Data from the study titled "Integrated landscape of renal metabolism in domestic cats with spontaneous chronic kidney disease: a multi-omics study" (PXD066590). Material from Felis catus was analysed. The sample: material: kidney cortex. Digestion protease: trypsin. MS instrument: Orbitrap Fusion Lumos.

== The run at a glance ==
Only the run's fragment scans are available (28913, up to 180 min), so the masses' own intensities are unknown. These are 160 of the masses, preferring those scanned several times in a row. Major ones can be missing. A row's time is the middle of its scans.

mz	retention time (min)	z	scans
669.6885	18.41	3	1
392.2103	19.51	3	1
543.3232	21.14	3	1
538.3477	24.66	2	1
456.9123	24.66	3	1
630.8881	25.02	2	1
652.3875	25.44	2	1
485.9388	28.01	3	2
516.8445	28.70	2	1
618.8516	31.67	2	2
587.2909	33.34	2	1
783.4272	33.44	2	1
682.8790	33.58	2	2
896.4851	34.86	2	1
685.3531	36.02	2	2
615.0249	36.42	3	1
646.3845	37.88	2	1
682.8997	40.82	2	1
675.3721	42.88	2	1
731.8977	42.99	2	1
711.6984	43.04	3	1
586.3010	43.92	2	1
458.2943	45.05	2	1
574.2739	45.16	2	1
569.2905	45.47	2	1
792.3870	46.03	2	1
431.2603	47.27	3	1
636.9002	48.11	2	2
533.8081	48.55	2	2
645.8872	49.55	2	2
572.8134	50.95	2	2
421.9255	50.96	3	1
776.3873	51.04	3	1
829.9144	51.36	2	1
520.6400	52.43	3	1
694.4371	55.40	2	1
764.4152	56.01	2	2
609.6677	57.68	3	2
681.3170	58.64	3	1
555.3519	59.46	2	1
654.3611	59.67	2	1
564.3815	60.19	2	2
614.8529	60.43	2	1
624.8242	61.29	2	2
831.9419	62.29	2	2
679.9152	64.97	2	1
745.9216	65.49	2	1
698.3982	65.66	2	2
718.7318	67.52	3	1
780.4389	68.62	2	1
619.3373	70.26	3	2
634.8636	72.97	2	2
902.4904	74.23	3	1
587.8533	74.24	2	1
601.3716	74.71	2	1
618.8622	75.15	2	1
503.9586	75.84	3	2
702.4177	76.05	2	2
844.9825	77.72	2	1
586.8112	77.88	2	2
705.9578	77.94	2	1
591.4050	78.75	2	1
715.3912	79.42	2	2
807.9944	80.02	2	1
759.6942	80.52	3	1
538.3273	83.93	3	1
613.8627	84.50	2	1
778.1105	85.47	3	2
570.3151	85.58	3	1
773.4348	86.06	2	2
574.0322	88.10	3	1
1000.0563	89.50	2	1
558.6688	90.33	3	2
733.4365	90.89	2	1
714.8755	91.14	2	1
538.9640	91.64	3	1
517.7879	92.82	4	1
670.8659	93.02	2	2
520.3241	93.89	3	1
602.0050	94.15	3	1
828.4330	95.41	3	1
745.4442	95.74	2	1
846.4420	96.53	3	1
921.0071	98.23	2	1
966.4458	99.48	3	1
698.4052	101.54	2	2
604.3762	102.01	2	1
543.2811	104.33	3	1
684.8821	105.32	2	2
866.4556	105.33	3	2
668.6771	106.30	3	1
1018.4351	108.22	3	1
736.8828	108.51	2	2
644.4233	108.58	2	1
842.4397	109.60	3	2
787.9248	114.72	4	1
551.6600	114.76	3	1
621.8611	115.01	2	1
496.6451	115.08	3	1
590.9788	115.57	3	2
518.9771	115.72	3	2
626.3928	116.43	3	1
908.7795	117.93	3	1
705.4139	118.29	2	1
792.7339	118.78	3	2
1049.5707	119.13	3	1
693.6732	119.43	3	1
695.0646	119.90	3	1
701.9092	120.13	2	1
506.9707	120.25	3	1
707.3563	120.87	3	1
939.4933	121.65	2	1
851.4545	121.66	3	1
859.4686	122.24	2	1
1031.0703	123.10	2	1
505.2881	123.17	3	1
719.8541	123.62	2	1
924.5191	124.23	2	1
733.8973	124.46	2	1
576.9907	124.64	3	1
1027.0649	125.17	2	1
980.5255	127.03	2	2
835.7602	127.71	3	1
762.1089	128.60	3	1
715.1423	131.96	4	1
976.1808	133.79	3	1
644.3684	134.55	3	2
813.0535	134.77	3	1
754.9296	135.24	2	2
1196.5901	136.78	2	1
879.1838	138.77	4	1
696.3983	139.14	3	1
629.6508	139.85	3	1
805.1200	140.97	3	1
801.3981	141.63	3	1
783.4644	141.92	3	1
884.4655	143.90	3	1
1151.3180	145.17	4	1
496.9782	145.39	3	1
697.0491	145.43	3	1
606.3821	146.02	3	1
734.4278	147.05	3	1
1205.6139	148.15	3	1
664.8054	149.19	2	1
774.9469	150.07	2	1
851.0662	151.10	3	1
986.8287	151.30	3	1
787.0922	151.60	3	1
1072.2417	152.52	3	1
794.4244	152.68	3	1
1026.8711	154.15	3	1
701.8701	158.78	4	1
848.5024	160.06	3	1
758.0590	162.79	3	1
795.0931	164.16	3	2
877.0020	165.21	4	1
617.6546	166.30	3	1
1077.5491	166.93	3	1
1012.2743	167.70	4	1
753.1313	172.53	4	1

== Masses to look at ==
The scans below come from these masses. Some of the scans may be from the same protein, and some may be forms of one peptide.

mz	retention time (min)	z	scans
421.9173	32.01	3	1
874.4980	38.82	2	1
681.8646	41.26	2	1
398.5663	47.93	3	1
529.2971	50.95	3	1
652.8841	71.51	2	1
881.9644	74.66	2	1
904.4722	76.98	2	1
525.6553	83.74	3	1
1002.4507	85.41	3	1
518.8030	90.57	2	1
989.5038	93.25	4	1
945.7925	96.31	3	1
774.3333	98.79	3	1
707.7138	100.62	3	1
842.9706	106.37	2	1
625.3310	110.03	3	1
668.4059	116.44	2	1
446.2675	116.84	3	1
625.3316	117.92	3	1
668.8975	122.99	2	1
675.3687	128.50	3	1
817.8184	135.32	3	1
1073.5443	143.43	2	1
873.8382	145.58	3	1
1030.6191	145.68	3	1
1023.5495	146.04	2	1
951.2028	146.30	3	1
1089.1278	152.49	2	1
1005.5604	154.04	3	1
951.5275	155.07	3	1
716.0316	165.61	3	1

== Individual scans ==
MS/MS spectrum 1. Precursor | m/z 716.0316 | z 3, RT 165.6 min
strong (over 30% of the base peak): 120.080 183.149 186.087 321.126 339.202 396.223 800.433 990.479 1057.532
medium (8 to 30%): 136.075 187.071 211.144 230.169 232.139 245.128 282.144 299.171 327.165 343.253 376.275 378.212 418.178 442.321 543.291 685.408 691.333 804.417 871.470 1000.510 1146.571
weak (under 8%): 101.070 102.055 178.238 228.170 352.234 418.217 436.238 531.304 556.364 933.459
Assigned peaks:
  102.055 E immonium
  230.169 whole tag
  232.139 y2
  343.253 b1
  418.217 y3
  442.321 b2
  531.304 y4
  556.364 b3
  685.408 b4
  691.333 y5
  800.433 b5
  804.417 y6
  871.470 b6
  933.459 y7
  990.479 y8
  1000.510 b7
  1057.532 b8
  1146.571 y10
Sequence: [+229.1629]-LVNEDAEGVGEIC[+57.0215]LWGR
Assignment confidence: 99%
Close rivals: none close
Protein: Long-chain-fatty-acid--CoA ligase ACSBG1 (ACSBG1, A0ABI7Z3X1)

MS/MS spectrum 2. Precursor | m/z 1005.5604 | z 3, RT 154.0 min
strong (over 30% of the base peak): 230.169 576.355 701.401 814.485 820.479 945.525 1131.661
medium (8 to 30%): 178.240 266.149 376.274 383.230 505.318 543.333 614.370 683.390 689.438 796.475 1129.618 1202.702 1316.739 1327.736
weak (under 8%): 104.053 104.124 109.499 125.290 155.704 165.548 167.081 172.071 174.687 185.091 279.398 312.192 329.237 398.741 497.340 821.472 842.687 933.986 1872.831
Assigned peaks:
  104.053 M immonium
  167.081 int. PS-18
  172.071 int. GN
  185.091 int. PS
  230.169 whole tag
  312.192 int. PTI
  329.237 b1
  376.274 y1
  383.230 int. PSVV
  505.318 y2
  543.333 b3
  576.355 y3
  614.370 b4
  683.390 b5-18
  689.438 y4
  701.401 b5
  796.475 b6-18
  814.485 b6
  820.479 y5
  945.525 b7
  1129.618 b9
  1131.661 y8
  1202.702 y9
  1316.739 y10
  1327.736 b11
Sequence: [+229.1629]-VVDASIMPSVVSGNLNAPTIMIAEK[+229.1629]
Assignment confidence: 99%
Close rivals: none close
Protein: Choline dehydrogenase (CHDH, A0ABI7ZAN6)

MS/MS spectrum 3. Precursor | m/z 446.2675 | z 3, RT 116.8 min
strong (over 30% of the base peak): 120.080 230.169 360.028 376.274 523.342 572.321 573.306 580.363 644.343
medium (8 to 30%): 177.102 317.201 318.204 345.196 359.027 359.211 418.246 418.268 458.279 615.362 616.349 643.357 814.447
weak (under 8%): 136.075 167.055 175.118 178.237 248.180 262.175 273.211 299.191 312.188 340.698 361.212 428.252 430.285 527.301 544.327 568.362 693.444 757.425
Assigned peaks:
  120.080 F immonium
  230.169 whole tag
  262.175 y2^2+
  317.201 a1
  345.196 b1
  376.274 y1
  430.285 a2
  458.279 b2
  523.342 y2
  573.306 b3
  580.363 y3
  616.349 a4
  644.343 b4
  693.444 y4
  757.425 b5
  814.447 b6
Sequence: [+229.1629]-DLN[+0.9840]ALGFK[+229.1629]
Assignment confidence: 98%
Close rivals: none close
Protein: Long-chain-fatty-acid--CoA ligase ACSBG1 (ACSBG1, A0ABI7Z3X1)

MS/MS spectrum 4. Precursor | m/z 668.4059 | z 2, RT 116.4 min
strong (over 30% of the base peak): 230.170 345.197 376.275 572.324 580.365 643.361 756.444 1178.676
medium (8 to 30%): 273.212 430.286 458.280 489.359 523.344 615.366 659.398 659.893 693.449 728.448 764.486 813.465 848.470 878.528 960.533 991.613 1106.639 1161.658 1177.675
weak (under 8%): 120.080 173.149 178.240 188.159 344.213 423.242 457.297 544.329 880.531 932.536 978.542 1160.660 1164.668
Compared with scan 3, the neutral mass is about 0.98 Da lighter. Shared peaks include that scan's b1, b2, y1, y2, y3 and y4. Shifted by that mass: that scan's b3 to 572.324, b4 to 643.361, b5 to 756.444, b6 to 813.465.
Assigned peaks:
  120.080 F immonium
  230.170 whole tag
  345.197 b1
  376.275 y1
  430.286 a2
  458.280 b2
  523.344 y2
  544.329 a3
  572.324 b3
  580.365 y3
  615.366 a4
  643.361 b4
  659.398 precursor-18^2+
  659.893 precursor-17^2+
  693.449 y4
  728.448 a5
  756.444 b5
  764.486 y5
  813.465 b6
  878.528 y6
  932.536 a7
  960.533 b7
  991.613 y7
Sequence: [+229.1629]-DLNALGFK[+229.1629]
Assignment confidence: 99%
Close rivals: none close
Protein: Long-chain-fatty-acid--CoA ligase ACSBG1 (ACSBG1, A0ABI7Z3X1)

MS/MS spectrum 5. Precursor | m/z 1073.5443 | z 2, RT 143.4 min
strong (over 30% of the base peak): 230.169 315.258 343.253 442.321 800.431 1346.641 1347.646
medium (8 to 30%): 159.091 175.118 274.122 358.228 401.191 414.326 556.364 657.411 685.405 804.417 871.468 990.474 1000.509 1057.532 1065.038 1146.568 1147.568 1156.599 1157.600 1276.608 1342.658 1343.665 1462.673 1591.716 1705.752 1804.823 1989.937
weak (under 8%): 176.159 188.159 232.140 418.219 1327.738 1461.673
The same neutral mass as scan 1, at another charge, but 22 min earlier. Recurring here: that scan's b6, b7, b8, y2, y3, y6, y8 and y10.
Assigned peaks:
  159.091 W immonium
  175.118 y1
  230.169 whole tag
  232.140 y2
  274.122 int. IC[+57.0215]
  315.258 a1
  343.253 b1
  401.191 y3-17
  414.326 a2
  418.219 y3
  442.321 b2
  556.364 b3
  657.411 a4
  685.405 b4
  800.431 b5
  804.417 y6
  871.468 b6
  990.474 y8
  1000.509 b7
  1057.532 b8
  1146.568 y10
  1156.599 b9
  1157.600 b9 iso1
  1342.658 b11
  1343.665 b11 iso1
  1346.641 y12
  1347.646 y12 iso1
  1461.673 y13
  1462.673 y13 iso1
Sequence: [+229.1629]-LVNEDAEGVGEIC[+57.0215]LWGR
Assignment confidence: 99%
Close rivals: none close
Protein: Long-chain-fatty-acid--CoA ligase ACSBG1 (ACSBG1, A0ABI7Z3X1)

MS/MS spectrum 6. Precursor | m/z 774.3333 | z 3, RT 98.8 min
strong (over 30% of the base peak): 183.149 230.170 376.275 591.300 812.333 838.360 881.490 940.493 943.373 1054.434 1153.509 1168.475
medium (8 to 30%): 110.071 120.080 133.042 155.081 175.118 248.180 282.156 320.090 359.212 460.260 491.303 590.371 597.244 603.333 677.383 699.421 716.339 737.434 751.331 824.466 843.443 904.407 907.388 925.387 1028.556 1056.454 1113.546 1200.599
Assigned peaks:
  120.080 F immonium
  133.042 C(cam) immonium
  175.118 y1
  230.170 whole tag
  359.212 b1
  460.260 b2
  591.300 b3
  597.244 y4
  751.331 b4
  812.333 y6
  838.360 b5
  907.388 b6-18
  925.387 b6
  943.373 y7
  1054.434 b7
  1056.454 y8
  1153.509 y9
  1168.475 b8
Sequence: [+229.1629]-ETMC[+57.0215]SSENPIMSQC[+57.0215]FDR
Assignment confidence: 99%
Close rivals: none close
Protein: Myosin IC (MYO1C, A0ABI8ALD7)

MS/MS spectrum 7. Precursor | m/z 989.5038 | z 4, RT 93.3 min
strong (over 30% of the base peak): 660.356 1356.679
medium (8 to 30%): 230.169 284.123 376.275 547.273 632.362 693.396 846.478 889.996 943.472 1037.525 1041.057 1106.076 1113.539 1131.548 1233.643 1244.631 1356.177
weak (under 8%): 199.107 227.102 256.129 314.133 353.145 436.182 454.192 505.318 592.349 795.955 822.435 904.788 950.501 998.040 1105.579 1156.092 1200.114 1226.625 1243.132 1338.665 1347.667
Assigned peaks:
  199.107 int. PE-28
  227.102 int. PE
  230.169 whole tag
  284.123 int. PGE
  314.133 int. PES
  376.275 y1
  505.318 y2
  547.273 b3
  592.349 y3
  632.362 a4
  660.356 b4
  693.396 y4
  795.955 y11^2+
  822.435 y5
  846.478 y12^2+
  889.996 y13^2+
  943.472 b7
  950.501 y7
  1037.525 y8
  1041.057 y16^2+
  1105.579 y17^2+
  1106.076 y17^2+ iso1
  1113.539 b9-18
  1131.548 b9
  1156.092 y18^2+
  1226.625 b10-18
  1233.643 y10
  1243.132 y20^2+
  1244.631 b10
  1347.667 y22-17^2+
  1356.177 y22^2+
  1356.679 y22^2+ iso1
Sequence: [+229.1629]-EMGIPGESTLPESSTESSQSTK[+229.1629]PVSGAETSEK[+229.1629]
Assignment confidence: 99%
Close rivals: none close
Protein: Chloride channel CLIC-like protein 1 (CLCC1, A0ABI7ZH99)

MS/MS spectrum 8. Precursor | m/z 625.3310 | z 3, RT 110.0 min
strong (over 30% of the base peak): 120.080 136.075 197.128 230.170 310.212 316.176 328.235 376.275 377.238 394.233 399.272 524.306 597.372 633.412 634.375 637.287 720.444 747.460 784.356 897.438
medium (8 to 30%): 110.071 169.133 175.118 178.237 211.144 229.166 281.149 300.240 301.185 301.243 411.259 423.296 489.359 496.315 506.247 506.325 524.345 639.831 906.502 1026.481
Assigned peaks:
  120.080 F immonium
  230.170 whole tag
  376.275 y1
  489.359 y2
  506.247 b2
  633.412 y4
  637.287 b3
  720.444 y5
  784.356 b4
  897.438 b5
  1026.481 b6
Sequence: [+229.1629]-EM[+15.9949]MFLEQSGSLK[+229.1629]
Assignment confidence: 95%
Close rivals: none close
Protein: L-gulonate 3-dehydrogenase (CRYL1, A0ABI7YSW0)

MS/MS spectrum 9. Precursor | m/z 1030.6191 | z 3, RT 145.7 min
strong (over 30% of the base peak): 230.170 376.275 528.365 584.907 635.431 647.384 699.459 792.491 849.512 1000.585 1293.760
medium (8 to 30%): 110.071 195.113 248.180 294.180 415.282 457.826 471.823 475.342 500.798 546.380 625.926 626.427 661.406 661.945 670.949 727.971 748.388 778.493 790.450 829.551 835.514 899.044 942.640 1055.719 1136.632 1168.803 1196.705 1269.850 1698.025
Assigned peaks:
  195.113 int. PP
  230.170 whole tag
  294.180 int. VPP
  376.275 y1
  415.282 b3^2+
  471.823 b4^2+
  475.342 y2
  500.798 y7^2+
  528.365 b5^2+
  546.380 y3
  584.907 b6^2+
  626.427 b7-18^2+
  635.431 b7^2+
  647.384 y10^2+
  661.406 y4
  661.945 b8-18^2+
  670.949 b8^2+
  699.459 b9^2+
  727.971 b10^2+
  790.450 y5
  792.491 b11^2+
  829.551 b3
  849.512 b12^2+
  899.044 b13^2+
  942.640 b4
  1000.585 y7
  1055.719 b5
  1168.803 b6
  1196.705 y9
  1269.850 b7
  1293.760 y10
  1698.025 b12
Sequence: [+229.1629]-LK[+229.1629]EIIITAGGENVPPVPIEDAVK[+229.1629]
Assignment confidence: 99%
Close rivals: none close
Protein: Long-chain-fatty-acid--CoA ligase ACSBG1 (ACSBG1, A0ABI7Z3X1)

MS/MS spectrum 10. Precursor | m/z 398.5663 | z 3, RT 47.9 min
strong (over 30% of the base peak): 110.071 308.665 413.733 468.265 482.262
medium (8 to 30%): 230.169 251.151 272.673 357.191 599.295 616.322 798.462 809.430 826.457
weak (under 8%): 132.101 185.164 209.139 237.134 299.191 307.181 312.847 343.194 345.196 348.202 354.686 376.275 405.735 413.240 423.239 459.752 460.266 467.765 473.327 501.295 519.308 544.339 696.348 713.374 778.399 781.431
Assigned peaks:
  110.071 H immonium
  132.101 y1
  209.139 int. HV-28
  230.169 whole tag
  237.134 int. HV
  251.151 b2^2+
  308.665 b3^2+
  345.196 b1
  348.202 int. PLH
  357.191 b4^2+
  413.733 b5^2+
  482.262 b6^2+
  501.295 b2
  599.295 b3-17
  616.322 b3
  696.348 b4-17
  713.374 b4
  798.462 a5
  809.430 b5-17
  826.457 b5
Sequence: [+229.1629]-DRDPLHVI
Assignment confidence: 99%
Close rivals: none close
Protein: NIF3-like protein 1 (NIF3L1, A0ABI7ZZB8)

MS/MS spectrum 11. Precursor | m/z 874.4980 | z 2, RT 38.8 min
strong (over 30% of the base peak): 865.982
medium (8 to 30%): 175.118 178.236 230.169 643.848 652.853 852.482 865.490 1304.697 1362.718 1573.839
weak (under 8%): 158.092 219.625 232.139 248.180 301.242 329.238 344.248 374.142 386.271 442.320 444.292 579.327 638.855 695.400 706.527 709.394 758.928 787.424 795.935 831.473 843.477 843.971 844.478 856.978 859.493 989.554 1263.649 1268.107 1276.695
Assigned peaks:
  158.092 y1-17
  175.118 y1
  230.169 whole tag
  232.139 y2
  386.271 b1
  444.292 y4
  579.327 b10-18^2+
  643.848 b11-18^2+
  652.853 b11^2+
  709.394 b12^2+
  758.928 b13^2+
  865.490 precursor-18^2+
  865.982 precursor-17^2+
  989.554 b8
  1263.649 y13
  1276.695 a11
  1304.697 b11
  1362.718 y14
Sequence: [+229.1629]-RVGSSATTVSEIVGR
Assignment confidence: 99%
Close rivals: none close
Protein: Long-chain-fatty-acid--CoA ligase ACSBG1 (ACSBG1, A0ABI7Z3X1)

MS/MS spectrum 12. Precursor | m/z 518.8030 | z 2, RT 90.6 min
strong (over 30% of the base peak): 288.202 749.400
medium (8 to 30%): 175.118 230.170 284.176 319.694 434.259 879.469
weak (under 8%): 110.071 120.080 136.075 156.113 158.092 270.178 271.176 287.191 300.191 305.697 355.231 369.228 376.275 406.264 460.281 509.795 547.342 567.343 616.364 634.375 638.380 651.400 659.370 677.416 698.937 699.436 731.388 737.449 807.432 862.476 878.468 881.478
Assigned peaks:
  120.080 F immonium
  158.092 y1-17
  175.118 y1
  230.170 whole tag
  271.176 y2-17
  287.191 b1
  288.202 y2
  406.264 a2
  434.259 b2
  509.795 precursor-18^2+
  547.342 b3
  616.364 b4-18
  634.375 b4
  731.388 b5-18
  749.400 b5
Sequence: [+229.1629]-GFLSDLR
Assignment confidence: 99%
Close rivals: none close
Protein: NIF3-like protein 1 (NIF3L1, A0ABI7ZZB8)

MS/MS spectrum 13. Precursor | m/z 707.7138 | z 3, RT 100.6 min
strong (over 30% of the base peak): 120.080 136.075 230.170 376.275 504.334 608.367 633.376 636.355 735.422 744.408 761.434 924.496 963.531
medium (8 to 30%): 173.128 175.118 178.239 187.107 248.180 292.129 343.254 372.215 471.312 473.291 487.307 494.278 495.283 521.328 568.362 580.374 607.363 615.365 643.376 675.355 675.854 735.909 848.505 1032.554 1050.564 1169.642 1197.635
Assigned peaks:
  120.080 F immonium
  136.075 Y immonium
  230.170 whole tag
  292.129 int. YQ
  372.215 y4-18^2+
  376.275 y1
  473.291 int. K[+229.1629]D
  487.307 y2-17
  504.334 y2
  521.328 b2
  615.365 y3-18
  633.376 y3
  636.355 b3
  735.422 b4
  744.408 y4-17
  761.434 y4
  848.505 b5
  924.496 y5
  963.531 b6
  1032.554 b7-18
  1050.564 b7
  1169.642 a8
  1197.635 b8
Sequence: YK[+229.1629]DVIDSFYQEQK[+229.1629]
Assignment confidence: 99%
Close rivals: none close
Protein: Long-chain-fatty-acid--CoA ligase ACSBG1 (ACSBG1, A0ABI7Z3X1)

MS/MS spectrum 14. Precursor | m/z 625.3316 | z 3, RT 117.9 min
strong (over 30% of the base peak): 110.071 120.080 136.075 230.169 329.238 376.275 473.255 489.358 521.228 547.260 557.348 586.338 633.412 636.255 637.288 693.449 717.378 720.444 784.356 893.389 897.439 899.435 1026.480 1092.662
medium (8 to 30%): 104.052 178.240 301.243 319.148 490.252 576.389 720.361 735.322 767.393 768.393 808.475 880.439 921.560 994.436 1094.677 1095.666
Same precursor as scan 8, but 8 min later. A modification may sit on another residue here, which would move the fragments between the two sites. Recurring here: scan 8's b3, b4, b5, b6, y1, y2, y4 and y5.
Assigned peaks:
  104.052 M immonium
  120.080 F immonium
  230.169 whole tag
  376.275 y1
  489.358 y2
  490.252 b2
  576.389 y3
  633.412 y4
  637.288 b3
  720.361 b4-64
  720.444 y5
  784.356 b4
  897.439 b5
  1026.480 b6
Sequence: [+229.1629]-EMM[+15.9949]FLEQSGSLK[+229.1629]
Assignment confidence: 98%
Close rivals: none close
Protein: L-gulonate 3-dehydrogenase (CRYL1, A0ABI7YSW0)
Apparently also in the isolation window: [+229.1629]-VIDFAVK[+229.1629], 2+, precursor 625.40. Ions: b3 557.348, y4 693.449, y5 808.475, y6 921.560

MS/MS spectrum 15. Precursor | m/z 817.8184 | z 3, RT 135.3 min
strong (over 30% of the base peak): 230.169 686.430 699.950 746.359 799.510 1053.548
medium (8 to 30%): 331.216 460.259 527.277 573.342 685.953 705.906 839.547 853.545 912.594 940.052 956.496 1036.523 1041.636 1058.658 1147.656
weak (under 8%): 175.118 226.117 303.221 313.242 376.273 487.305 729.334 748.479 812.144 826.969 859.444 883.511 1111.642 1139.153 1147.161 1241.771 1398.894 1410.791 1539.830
Assigned peaks:
  175.118 y1
  226.117 int. PQ
  230.169 whole tag
  303.221 a1
  331.216 b1
  460.259 b2
  487.305 int. EK[+229.1629]
  527.277 y10^2+
  573.342 b3
  686.430 b4
  699.950 b8^2+
  705.906 y11^2+
  729.334 y7-17
  746.359 y7
  748.479 b9^2+
  799.510 b5
  812.144 precursor-17^3+
  826.969 y13^2+
  853.545 b11^2+
  859.444 y8
  883.511 y14^2+
  912.594 b6
  940.052 y15^2+
  956.496 y9
  1036.523 y10-17
  1041.636 b7
  1053.548 y10
  1398.894 b8
Sequence: [+229.1629]-TEILLLEK[+229.1629]PPLPQTGMGR
Assignment confidence: 99%
Close rivals: none close
Protein: NIF3-like protein 1 (NIF3L1, A0ABI7ZZB8)

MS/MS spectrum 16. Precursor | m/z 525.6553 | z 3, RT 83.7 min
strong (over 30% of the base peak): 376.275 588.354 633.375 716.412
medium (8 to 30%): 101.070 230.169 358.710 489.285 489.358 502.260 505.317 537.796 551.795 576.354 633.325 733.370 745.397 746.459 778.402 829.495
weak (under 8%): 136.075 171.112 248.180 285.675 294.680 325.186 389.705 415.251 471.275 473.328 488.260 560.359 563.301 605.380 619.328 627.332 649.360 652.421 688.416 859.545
Assigned peaks:
  101.070 Q immonium
  171.112 int. LG
  230.169 whole tag
  376.275 y1
  471.275 b3-18
  489.285 b3
  505.317 y2
  560.359 a4
  576.354 y3
  588.354 b4
  633.375 y4
  688.416 a5
  716.412 b5
  746.459 y5
  829.495 b6
  859.545 y6
Sequence: [+229.1629]-ASTVQILGAEK[+229.1629]
Assignment confidence: 99%
Close rivals: none close
Protein: Nucleolar protein 56 (NOP56, A0ABI7Z0S6)

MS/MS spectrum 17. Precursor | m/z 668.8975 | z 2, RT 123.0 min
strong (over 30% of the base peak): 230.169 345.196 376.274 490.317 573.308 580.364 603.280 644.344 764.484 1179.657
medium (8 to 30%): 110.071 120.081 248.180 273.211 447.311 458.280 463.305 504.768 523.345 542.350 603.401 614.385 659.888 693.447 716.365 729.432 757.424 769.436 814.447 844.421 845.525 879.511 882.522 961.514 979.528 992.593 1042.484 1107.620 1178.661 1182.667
The same neutral mass as scan 3, at another charge, but 6 min later. The peaks in common include that scan's b3, b4, b5, b6, y1, y2, y3 and y4.
Assigned peaks:
  120.081 F immonium
  230.169 whole tag
  345.196 b1
  376.274 y1
  458.280 b2
  523.345 y2
  573.308 b3
  580.364 y3
  644.344 b4
  659.888 precursor-18^2+
  693.447 y4
  729.432 a5
  757.424 b5
  764.484 y5
  814.447 b6
  879.511 y6
  961.514 b7
  992.593 y7
Sequence: [+229.1629]-DLN[+0.9840]ALGFK[+229.1629]
Assignment confidence: 99%
Close rivals: none close
Protein: Long-chain-fatty-acid--CoA ligase ACSBG1 (ACSBG1, A0ABI7Z3X1)

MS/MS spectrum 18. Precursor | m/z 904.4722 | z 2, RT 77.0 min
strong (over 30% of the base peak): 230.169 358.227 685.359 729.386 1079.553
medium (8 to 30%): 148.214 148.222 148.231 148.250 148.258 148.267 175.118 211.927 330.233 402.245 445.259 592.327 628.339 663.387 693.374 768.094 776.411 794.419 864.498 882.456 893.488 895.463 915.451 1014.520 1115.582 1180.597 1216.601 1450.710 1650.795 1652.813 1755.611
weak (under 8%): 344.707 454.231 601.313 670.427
Assigned peaks: none
Sequence: no reliable match

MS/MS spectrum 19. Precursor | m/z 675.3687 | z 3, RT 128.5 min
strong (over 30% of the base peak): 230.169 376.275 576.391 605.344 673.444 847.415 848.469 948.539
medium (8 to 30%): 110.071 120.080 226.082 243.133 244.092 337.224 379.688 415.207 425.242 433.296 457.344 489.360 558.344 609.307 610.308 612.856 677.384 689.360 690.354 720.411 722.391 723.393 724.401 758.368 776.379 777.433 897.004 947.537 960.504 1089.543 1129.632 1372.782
Assigned peaks: none
Sequence: unknown

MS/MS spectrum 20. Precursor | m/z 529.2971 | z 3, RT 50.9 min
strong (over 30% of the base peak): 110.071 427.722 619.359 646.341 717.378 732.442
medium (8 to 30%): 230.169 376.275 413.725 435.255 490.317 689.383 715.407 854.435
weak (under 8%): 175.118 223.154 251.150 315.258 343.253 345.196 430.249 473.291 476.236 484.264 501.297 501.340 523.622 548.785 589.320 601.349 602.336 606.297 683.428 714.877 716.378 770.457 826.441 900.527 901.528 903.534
Assigned peaks:
  110.071 H immonium
  223.154 int. HL-28
  230.169 whole tag
  251.150 int. HL
  345.196 b1
  376.275 y1
  427.722 b6^2+
  435.255 y5^2+
  473.291 y2-17
  476.236 b2
  484.264 b7^2+
  490.317 y2
  523.622 precursor-17^3+
  548.785 b8^2+
  589.320 b3
  601.349 y3-18
  602.336 y3-17
  619.359 y3
  646.341 b4
  689.383 a5
  717.378 b5
  732.442 y4
  826.441 a6
  854.435 b6
Sequence: [+229.1629]-DMLGAHLENK[+229.1629]
Assignment confidence: 99%
Close rivals: none close
Protein: NIF3-like protein 1 (NIF3L1, A0ABI7ZZB8)

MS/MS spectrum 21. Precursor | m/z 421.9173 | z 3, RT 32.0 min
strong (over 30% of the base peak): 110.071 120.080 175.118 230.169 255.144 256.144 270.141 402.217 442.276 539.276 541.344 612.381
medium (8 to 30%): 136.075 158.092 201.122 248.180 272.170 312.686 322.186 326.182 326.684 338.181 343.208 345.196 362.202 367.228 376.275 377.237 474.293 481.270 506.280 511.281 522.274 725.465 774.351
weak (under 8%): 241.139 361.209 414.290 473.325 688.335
Assigned peaks:
  110.071 H immonium
  158.092 y1-17
  175.118 y1
  230.169 whole tag
  255.144 y2-17
  270.141 b3^2+
  272.170 y2
  322.186 int. HLA
  326.182 y3-17
  326.684 b4^2+
  343.208 y3
  345.196 b1
  362.202 b5^2+
  402.217 b2
  442.276 y4
  511.281 a3
  539.276 b3
  541.344 y5
  612.381 y6
  725.465 y7
Sequence: [+229.1629]-N[+0.9840]GHLAVVAPR
Assignment confidence: 99%
Close rivals: none close
Protein: Myosin IC (MYO1C, A0ABI8ALD7)

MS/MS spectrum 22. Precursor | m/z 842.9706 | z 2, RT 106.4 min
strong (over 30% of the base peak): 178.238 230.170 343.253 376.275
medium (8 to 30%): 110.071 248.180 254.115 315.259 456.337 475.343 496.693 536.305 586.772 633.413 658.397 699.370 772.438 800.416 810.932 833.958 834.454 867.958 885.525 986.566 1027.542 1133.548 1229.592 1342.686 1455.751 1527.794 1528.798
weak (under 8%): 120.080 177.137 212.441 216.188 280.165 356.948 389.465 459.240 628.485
Assigned peaks:
  230.170 whole tag
  315.259 a1
  343.253 b1
  376.275 y1
  456.337 b2
  536.305 y2
  658.397 b4
  699.370 y3
  772.438 b5
  800.416 y4
  833.958 precursor-18^2+
  834.454 precursor-17^2+
  885.525 b6
  986.566 b7
  1027.542 y6
  1229.592 y8
  1342.686 y9
Sequence: [+229.1629]-IISDNLTYC[+57.0215]K[+229.1629]
Assignment confidence: 99%
Close rivals: none close
Protein: a variant or close relative of Nucleolar protein 56 (NOP56, A0ABI7Z0S6)

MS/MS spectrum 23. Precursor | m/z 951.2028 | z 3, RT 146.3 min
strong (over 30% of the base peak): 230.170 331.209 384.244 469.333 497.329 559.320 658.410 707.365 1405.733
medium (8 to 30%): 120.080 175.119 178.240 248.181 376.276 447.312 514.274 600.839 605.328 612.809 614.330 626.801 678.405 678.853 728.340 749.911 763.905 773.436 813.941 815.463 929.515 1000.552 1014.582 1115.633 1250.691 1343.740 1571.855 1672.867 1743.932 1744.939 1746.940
Assigned peaks:
  230.170 whole tag
  376.276 y1
  447.312 y2
  514.274 b7^2+
  605.328 b9-18^2+
  614.330 b9^2+
  658.410 y4
  678.405 b4
  678.853 b10^2+
  707.365 b11^2+
  763.905 b12^2+
  773.436 y5
  815.463 b5
Sequence: [+229.1629]-YALTHPDTVEGLVLINIDPNAK[+229.1629]
Assignment confidence: 99%
Close rivals: none close
Protein: NDRG family member 2 (NDRG2, A0ABI7Y0K3)

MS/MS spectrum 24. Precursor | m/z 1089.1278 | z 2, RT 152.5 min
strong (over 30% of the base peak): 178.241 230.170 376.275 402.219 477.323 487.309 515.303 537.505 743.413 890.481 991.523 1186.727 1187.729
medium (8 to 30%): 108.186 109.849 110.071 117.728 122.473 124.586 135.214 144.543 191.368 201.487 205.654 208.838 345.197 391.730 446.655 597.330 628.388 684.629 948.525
Assigned peaks:
  230.170 whole tag
  345.197 b1
  376.275 y1
  402.219 b2
  477.323 y2
  487.309 a3
  515.303 b3
  628.388 b4
  743.413 b5
  890.481 b6
  991.523 b7
  1186.727 y9
  1187.729 y9 iso1
Sequence: [+229.1629]-DGIIDFTPGSELLITK[+229.1629]
Assignment confidence: 99%
Close rivals: none close
Protein: Myosin IC (MYO1C, A0ABI8ALD7)

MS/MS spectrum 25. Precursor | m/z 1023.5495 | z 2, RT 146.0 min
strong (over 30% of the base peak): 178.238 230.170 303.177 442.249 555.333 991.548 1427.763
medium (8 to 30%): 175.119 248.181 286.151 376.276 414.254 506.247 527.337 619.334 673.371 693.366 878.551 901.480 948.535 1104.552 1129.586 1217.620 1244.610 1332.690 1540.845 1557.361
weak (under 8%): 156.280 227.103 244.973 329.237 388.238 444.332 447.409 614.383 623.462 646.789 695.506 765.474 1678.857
Assigned peaks:
  175.119 y1
  230.170 whole tag
  286.151 y2-17
  303.177 y2
  442.249 b2-64
  506.247 b2
  555.333 b3-64
  619.334 b3
  765.474 b5-64
  878.551 b6-64
  991.548 precursor-64^2+
  1104.552 y10
  1217.620 y11
  1427.763 y13
  1540.845 y14
Sequence: [+229.1629]-M[+15.9949]ELPIISNAMLIGDQR
Assignment confidence: 90%
Close rivals: none close
Protein: Long-chain-fatty-acid--CoA ligase ACSBG1 (ACSBG1, A0ABI7Z3X1)

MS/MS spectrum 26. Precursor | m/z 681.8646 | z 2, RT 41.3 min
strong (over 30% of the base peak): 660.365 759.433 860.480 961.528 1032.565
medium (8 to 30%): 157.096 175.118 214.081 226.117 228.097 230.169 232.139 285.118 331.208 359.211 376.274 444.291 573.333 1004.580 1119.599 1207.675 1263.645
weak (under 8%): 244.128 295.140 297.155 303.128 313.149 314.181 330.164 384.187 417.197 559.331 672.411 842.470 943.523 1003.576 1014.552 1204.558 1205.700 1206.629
Relative to scan 11, this peptide measures about 385.27 Da lighter. Recurring here: that scan's y1, y2, y4 and y13.
Assigned peaks:
  157.096 b2
  175.118 y1
  226.117 b3-18
  232.139 y2
  244.128 b3
  303.128 int. GSSA
  313.149 b4-18
  314.181 y3-17
  330.164 int. SEI
  331.208 y3
  384.187 b5-18
  417.197 int. TVSE
  444.291 y4
  573.333 y5
  660.365 y6
  759.433 y7
  842.470 y8-18
  860.480 y8
  943.523 y9-18
  961.528 y9
  1014.552 y10-18
  1032.565 y10
  1119.599 y11
  1206.629 y12
  1263.645 y13
Sequence: VGSSATTVSEIVGR
Assignment confidence: 99%
Close rivals: none close
Protein: Long-chain-fatty-acid--CoA ligase ACSBG1 (ACSBG1, A0ABI7Z3X1)

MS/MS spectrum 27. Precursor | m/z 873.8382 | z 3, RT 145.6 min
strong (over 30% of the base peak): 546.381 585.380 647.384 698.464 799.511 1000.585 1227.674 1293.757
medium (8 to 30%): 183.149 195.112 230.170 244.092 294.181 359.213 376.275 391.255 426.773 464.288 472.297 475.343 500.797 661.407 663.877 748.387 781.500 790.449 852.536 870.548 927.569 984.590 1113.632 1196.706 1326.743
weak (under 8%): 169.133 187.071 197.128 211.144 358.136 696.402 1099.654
Against scan 9, this peptide measures about 470.34 Da lighter. Shared peaks include scan 9's y3, y4, y5, y7, y7^2+, y9, y10 and y10^2+. Shifted by that mass: scan 9's b3 to 359.213 (b1 here), b4 to 472.297 (b2 here), b5 to 585.380 (b3 here), b6 to 698.464 (b4 here), b7 to 799.511 (b5 here).
Assigned peaks:
  169.133 int. VP-28
  183.149 int. PI-28
  187.071 int. GE
  195.112 int. PP
  197.128 int. VP
  211.144 int. PI
  230.170 whole tag
  244.092 int. EN
  294.181 int. VPP
  358.136 int. GGEN
  359.213 b1
  376.275 y1
  472.297 b2
  475.343 y2
  500.797 y7^2+
  546.381 y3
  585.380 b3
  647.384 y10^2+
  661.407 y4
  698.464 b4
  781.500 b5-18
  790.449 y5
  799.511 b5
  852.536 b6-18
  870.548 b6
  927.569 b7
  984.590 b8
  1000.585 y7
  1099.654 y8
  1113.632 b9
  1196.706 y9
  1227.674 b10
  1293.757 y10
  1326.743 b11
Sequence: [+229.1629]-EIIITAGGENVPPVPIEDAVK[+229.1629]
Assignment confidence: 99%
Close rivals: none close
Protein: Long-chain-fatty-acid--CoA ligase ACSBG1 (ACSBG1, A0ABI7Z3X1)

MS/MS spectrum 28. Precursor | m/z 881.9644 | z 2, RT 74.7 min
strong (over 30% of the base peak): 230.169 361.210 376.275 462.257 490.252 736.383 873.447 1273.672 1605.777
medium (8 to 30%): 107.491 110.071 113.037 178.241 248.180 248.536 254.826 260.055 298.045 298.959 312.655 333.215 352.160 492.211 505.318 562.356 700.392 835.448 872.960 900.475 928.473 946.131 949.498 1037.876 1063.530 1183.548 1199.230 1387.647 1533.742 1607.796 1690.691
Assigned peaks:
  230.169 whole tag
  333.215 a1
  361.210 b1
  376.275 y1
  462.257 a2
  490.252 b2
  505.318 y2
  700.392 b4
  736.383 y4
  835.448 y5
  872.960 precursor-18^2+
  873.447 precursor-17^2+
  900.475 a6
  928.473 b6
  949.498 y6
  1063.530 y7
  1273.672 y9
  1387.647 b10
Sequence: [+229.1629]-MEPLNNVC[+57.0215]AEK[+229.1629]
Assignment confidence: 99%
Close rivals: none close
Protein: Chloride channel CLIC-like protein 1 (CLCC1, A0ABI7ZH99)

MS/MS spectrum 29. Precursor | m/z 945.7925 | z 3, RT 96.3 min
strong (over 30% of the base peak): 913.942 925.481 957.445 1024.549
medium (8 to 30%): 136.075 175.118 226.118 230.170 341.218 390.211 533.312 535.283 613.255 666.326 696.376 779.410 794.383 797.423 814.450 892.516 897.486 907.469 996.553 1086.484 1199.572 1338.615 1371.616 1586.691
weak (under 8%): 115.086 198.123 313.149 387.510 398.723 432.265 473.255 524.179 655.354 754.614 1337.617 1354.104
Assigned peaks:
  136.075 Y immonium
  175.118 y1
  198.123 int. PQ-28
  226.118 int. PQ
  230.170 whole tag
  313.149 int. PQS
  432.265 b2
  533.312 b3
  535.283 y5
  613.255 int. PQSQGD
  666.326 y6
  696.376 b4
  779.410 b5-18
  794.383 y7
  797.423 b5
  897.486 a6
  907.469 b6-18
  925.481 b6
  957.445 y8
  996.553 a7
  1024.549 b7
  1086.484 y9
  1199.572 y10
  1371.616 y12
Sequence: [+229.1629]-TTTYTQVPQSQGDLEYQMSTTAR
Assignment confidence: 99%
Close rivals: none close
Protein: Junction plakoglobin (JUP, A0ABI8A071)

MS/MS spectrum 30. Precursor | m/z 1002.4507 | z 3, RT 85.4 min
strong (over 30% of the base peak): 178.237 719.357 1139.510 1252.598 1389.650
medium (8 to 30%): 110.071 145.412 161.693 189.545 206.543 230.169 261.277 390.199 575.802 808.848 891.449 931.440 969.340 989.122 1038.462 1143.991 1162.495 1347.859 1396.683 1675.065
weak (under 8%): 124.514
Assigned peaks:
  110.071 H immonium
  230.169 whole tag
  390.199 b1
  719.357 b4
  808.848 b12^2+
  931.440 b6
  1038.462 y8
  1139.510 y9
  1143.991 y19^2+
  1162.495 b8
  1252.598 y10
  1389.650 y11
Sequence: [+229.1629]-C[+57.0215]TLDPDAC[+57.0215]HTTDHLTEQAVEFC[+57.0215]R
Assignment confidence: 90%
Close rivals: none close
Protein: Long-chain-fatty-acid--CoA ligase ACSBG1 (ACSBG1, A0ABI7Z3X1)

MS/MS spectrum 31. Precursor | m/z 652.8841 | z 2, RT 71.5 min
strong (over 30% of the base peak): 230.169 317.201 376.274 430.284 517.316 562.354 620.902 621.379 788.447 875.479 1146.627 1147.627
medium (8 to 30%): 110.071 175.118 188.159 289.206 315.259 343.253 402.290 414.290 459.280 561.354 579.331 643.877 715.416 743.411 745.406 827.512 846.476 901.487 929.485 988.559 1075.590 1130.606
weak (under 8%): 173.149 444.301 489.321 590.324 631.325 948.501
Assigned peaks:
  230.169 whole tag
  289.206 a1
  317.201 b1
  376.274 y1
  402.290 a2
  430.284 b2
  489.321 a3
  517.316 b3
  562.354 y2
  643.877 precursor-18^2+
  715.416 a5
  743.411 b5
  788.447 y4
  875.479 y5
  929.485 b6
  988.559 y6
Sequence: [+229.1629]-SISPEWK[+229.1629]
Assignment confidence: 99%
Close rivals: none close
Protein: Myosin IC (MYO1C, A0ABI8ALD7)

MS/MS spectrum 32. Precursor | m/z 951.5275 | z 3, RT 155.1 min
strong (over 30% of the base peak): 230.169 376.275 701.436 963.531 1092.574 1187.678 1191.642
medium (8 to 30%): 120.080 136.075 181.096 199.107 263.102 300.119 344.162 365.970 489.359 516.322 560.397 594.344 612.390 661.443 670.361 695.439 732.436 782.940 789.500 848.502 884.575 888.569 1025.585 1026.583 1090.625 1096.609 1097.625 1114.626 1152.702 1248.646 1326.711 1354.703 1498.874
Assigned peaks:
  120.080 F immonium
  136.075 Y immonium
  181.096 int. PT-18
  199.107 int. PT
  230.169 whole tag
  263.102 int. FD
  300.119 int. PSD
  376.275 y1
  489.359 y2
  560.397 y3
  594.344 y9^2+
  612.390 b4-18
  661.443 y4
  701.436 b5
  789.500 y5
  848.502 b6
  888.569 y6
  963.531 b7
  1090.625 y8
  1092.574 b8
  1187.678 y9
  1191.642 b9
  1326.711 a10
  1354.703 b10
  1498.874 y12
Sequence: [+229.1629]-LLSSAFDEVYPTLPSDVQTAIK[+229.1629]
Assignment confidence: 99%
Close rivals: none close
Protein: Importin N-terminal domain-containing protein (IPO5, A0ABI7YHW3)

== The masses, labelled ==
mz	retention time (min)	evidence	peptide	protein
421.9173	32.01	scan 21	[+229.1629]-N[+0.9840]GHLAVVAPR	MYO1C
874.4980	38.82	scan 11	[+229.1629]-RVGSSATTVSEIVGR	ACSBG1
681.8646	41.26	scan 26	VGSSATTVSEIVGR	ACSBG1
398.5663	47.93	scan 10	[+229.1629]-DRDPLHVI	NIF3L1
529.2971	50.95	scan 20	[+229.1629]-DMLGAHLENK[+229.1629]	NIF3L1
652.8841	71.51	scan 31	[+229.1629]-SISPEWK[+229.1629]	MYO1C
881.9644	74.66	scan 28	[+229.1629]-MEPLNNVC[+57.0215]AEK[+229.1629]	CLCC1
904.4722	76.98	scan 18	unassigned	-
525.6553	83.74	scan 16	[+229.1629]-ASTVQILGAEK[+229.1629]	NOP56
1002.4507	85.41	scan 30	[+229.1629]-C[+57.0215]TLDPDAC[+57.0215]HTTDHLTEQAVEFC[+57.0215]R	ACSBG1
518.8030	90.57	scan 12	[+229.1629]-GFLSDLR	NIF3L1
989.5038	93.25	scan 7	[+229.1629]-EMGIPGESTLPESSTESSQSTK[+229.1629]PVSGAETSEK[+229.1629]	CLCC1
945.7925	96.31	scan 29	[+229.1629]-TTTYTQVPQSQGDLEYQMSTTAR	JUP
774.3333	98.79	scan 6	[+229.1629]-ETMC[+57.0215]SSENPIMSQC[+57.0215]FDR	MYO1C
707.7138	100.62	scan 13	YK[+229.1629]DVIDSFYQEQK[+229.1629]	ACSBG1
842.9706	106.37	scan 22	[+229.1629]-IISDNLTYC[+57.0215]K[+229.1629]	a variant or close relative of NOP56
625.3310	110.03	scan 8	[+229.1629]-EM[+15.9949]MFLEQSGSLK[+229.1629]	CRYL1
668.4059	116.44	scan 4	[+229.1629]-DLNALGFK[+229.1629]	ACSBG1
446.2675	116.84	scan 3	[+229.1629]-DLN[+0.9840]ALGFK[+229.1629]	ACSBG1
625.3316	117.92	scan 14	[+229.1629]-EMM[+15.9949]FLEQSGSLK[+229.1629]	CRYL1
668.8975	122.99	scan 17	[+229.1629]-DLN[+0.9840]ALGFK[+229.1629]	ACSBG1
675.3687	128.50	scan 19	unassigned	-
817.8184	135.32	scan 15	[+229.1629]-TEILLLEK[+229.1629]PPLPQTGMGR	NIF3L1
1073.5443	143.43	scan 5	[+229.1629]-LVNEDAEGVGEIC[+57.0215]LWGR	ACSBG1
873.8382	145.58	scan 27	[+229.1629]-EIIITAGGENVPPVPIEDAVK[+229.1629]	ACSBG1
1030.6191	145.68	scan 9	[+229.1629]-LK[+229.1629]EIIITAGGENVPPVPIEDAVK[+229.1629]	ACSBG1
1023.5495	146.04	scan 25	[+229.1629]-M[+15.9949]ELPIISNAMLIGDQR	ACSBG1
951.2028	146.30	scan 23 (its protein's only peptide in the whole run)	[+229.1629]-YALTHPDTVEGLVLINIDPNAK[+229.1629]	NDRG2 (rests on one peptide)
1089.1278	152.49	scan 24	[+229.1629]-DGIIDFTPGSELLITK[+229.1629]	MYO1C
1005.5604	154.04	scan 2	[+229.1629]-VVDASIMPSVVSGNLNAPTIMIAEK[+229.1629]	CHDH
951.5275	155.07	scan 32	[+229.1629]-LLSSAFDEVYPTLPSDVQTAIK[+229.1629]	IPO5
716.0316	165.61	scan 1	[+229.1629]-LVNEDAEGVGEIC[+57.0215]LWGR	ACSBG1

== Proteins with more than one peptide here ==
- Scans 1, 3, 4, 5, 9, 11, 13, 17, 25, 26, 27 and 30: 9 peptides of Long-chain-fatty-acid--CoA ligase ACSBG1 (ACSBG1, A0ABI7Z3X1). These scans cover residues 186-193, 575-591, 634-672, 683-720 and 779-791 of its 792 residues.
- Scans 6, 21, 24 and 31: 4 peptides of Myosin IC (MYO1C, A0ABI8ALD7). These scans cover residues 580-596, 870-876, 1040-1055 and 1058-1067 of its 1071 residues.
- Scans 7 and 28: 2 peptides of Chloride channel CLIC-like protein 1 (CLCC1, A0ABI7ZH99). These scans cover residues 247-257 and 473-504 of its 546 residues.
- Scans 10, 12, 15 and 20: 4 peptides of NIF3-like protein 1 (NIF3L1, A0ABI7ZZB8). These scans cover residues 234-251, 344-360 and 369-376 of its 376 residues.
- Scans 16 and 22: 2 peptides of Nucleolar protein 56 (NOP56, A0ABI7Z0S6) or of its close relatives.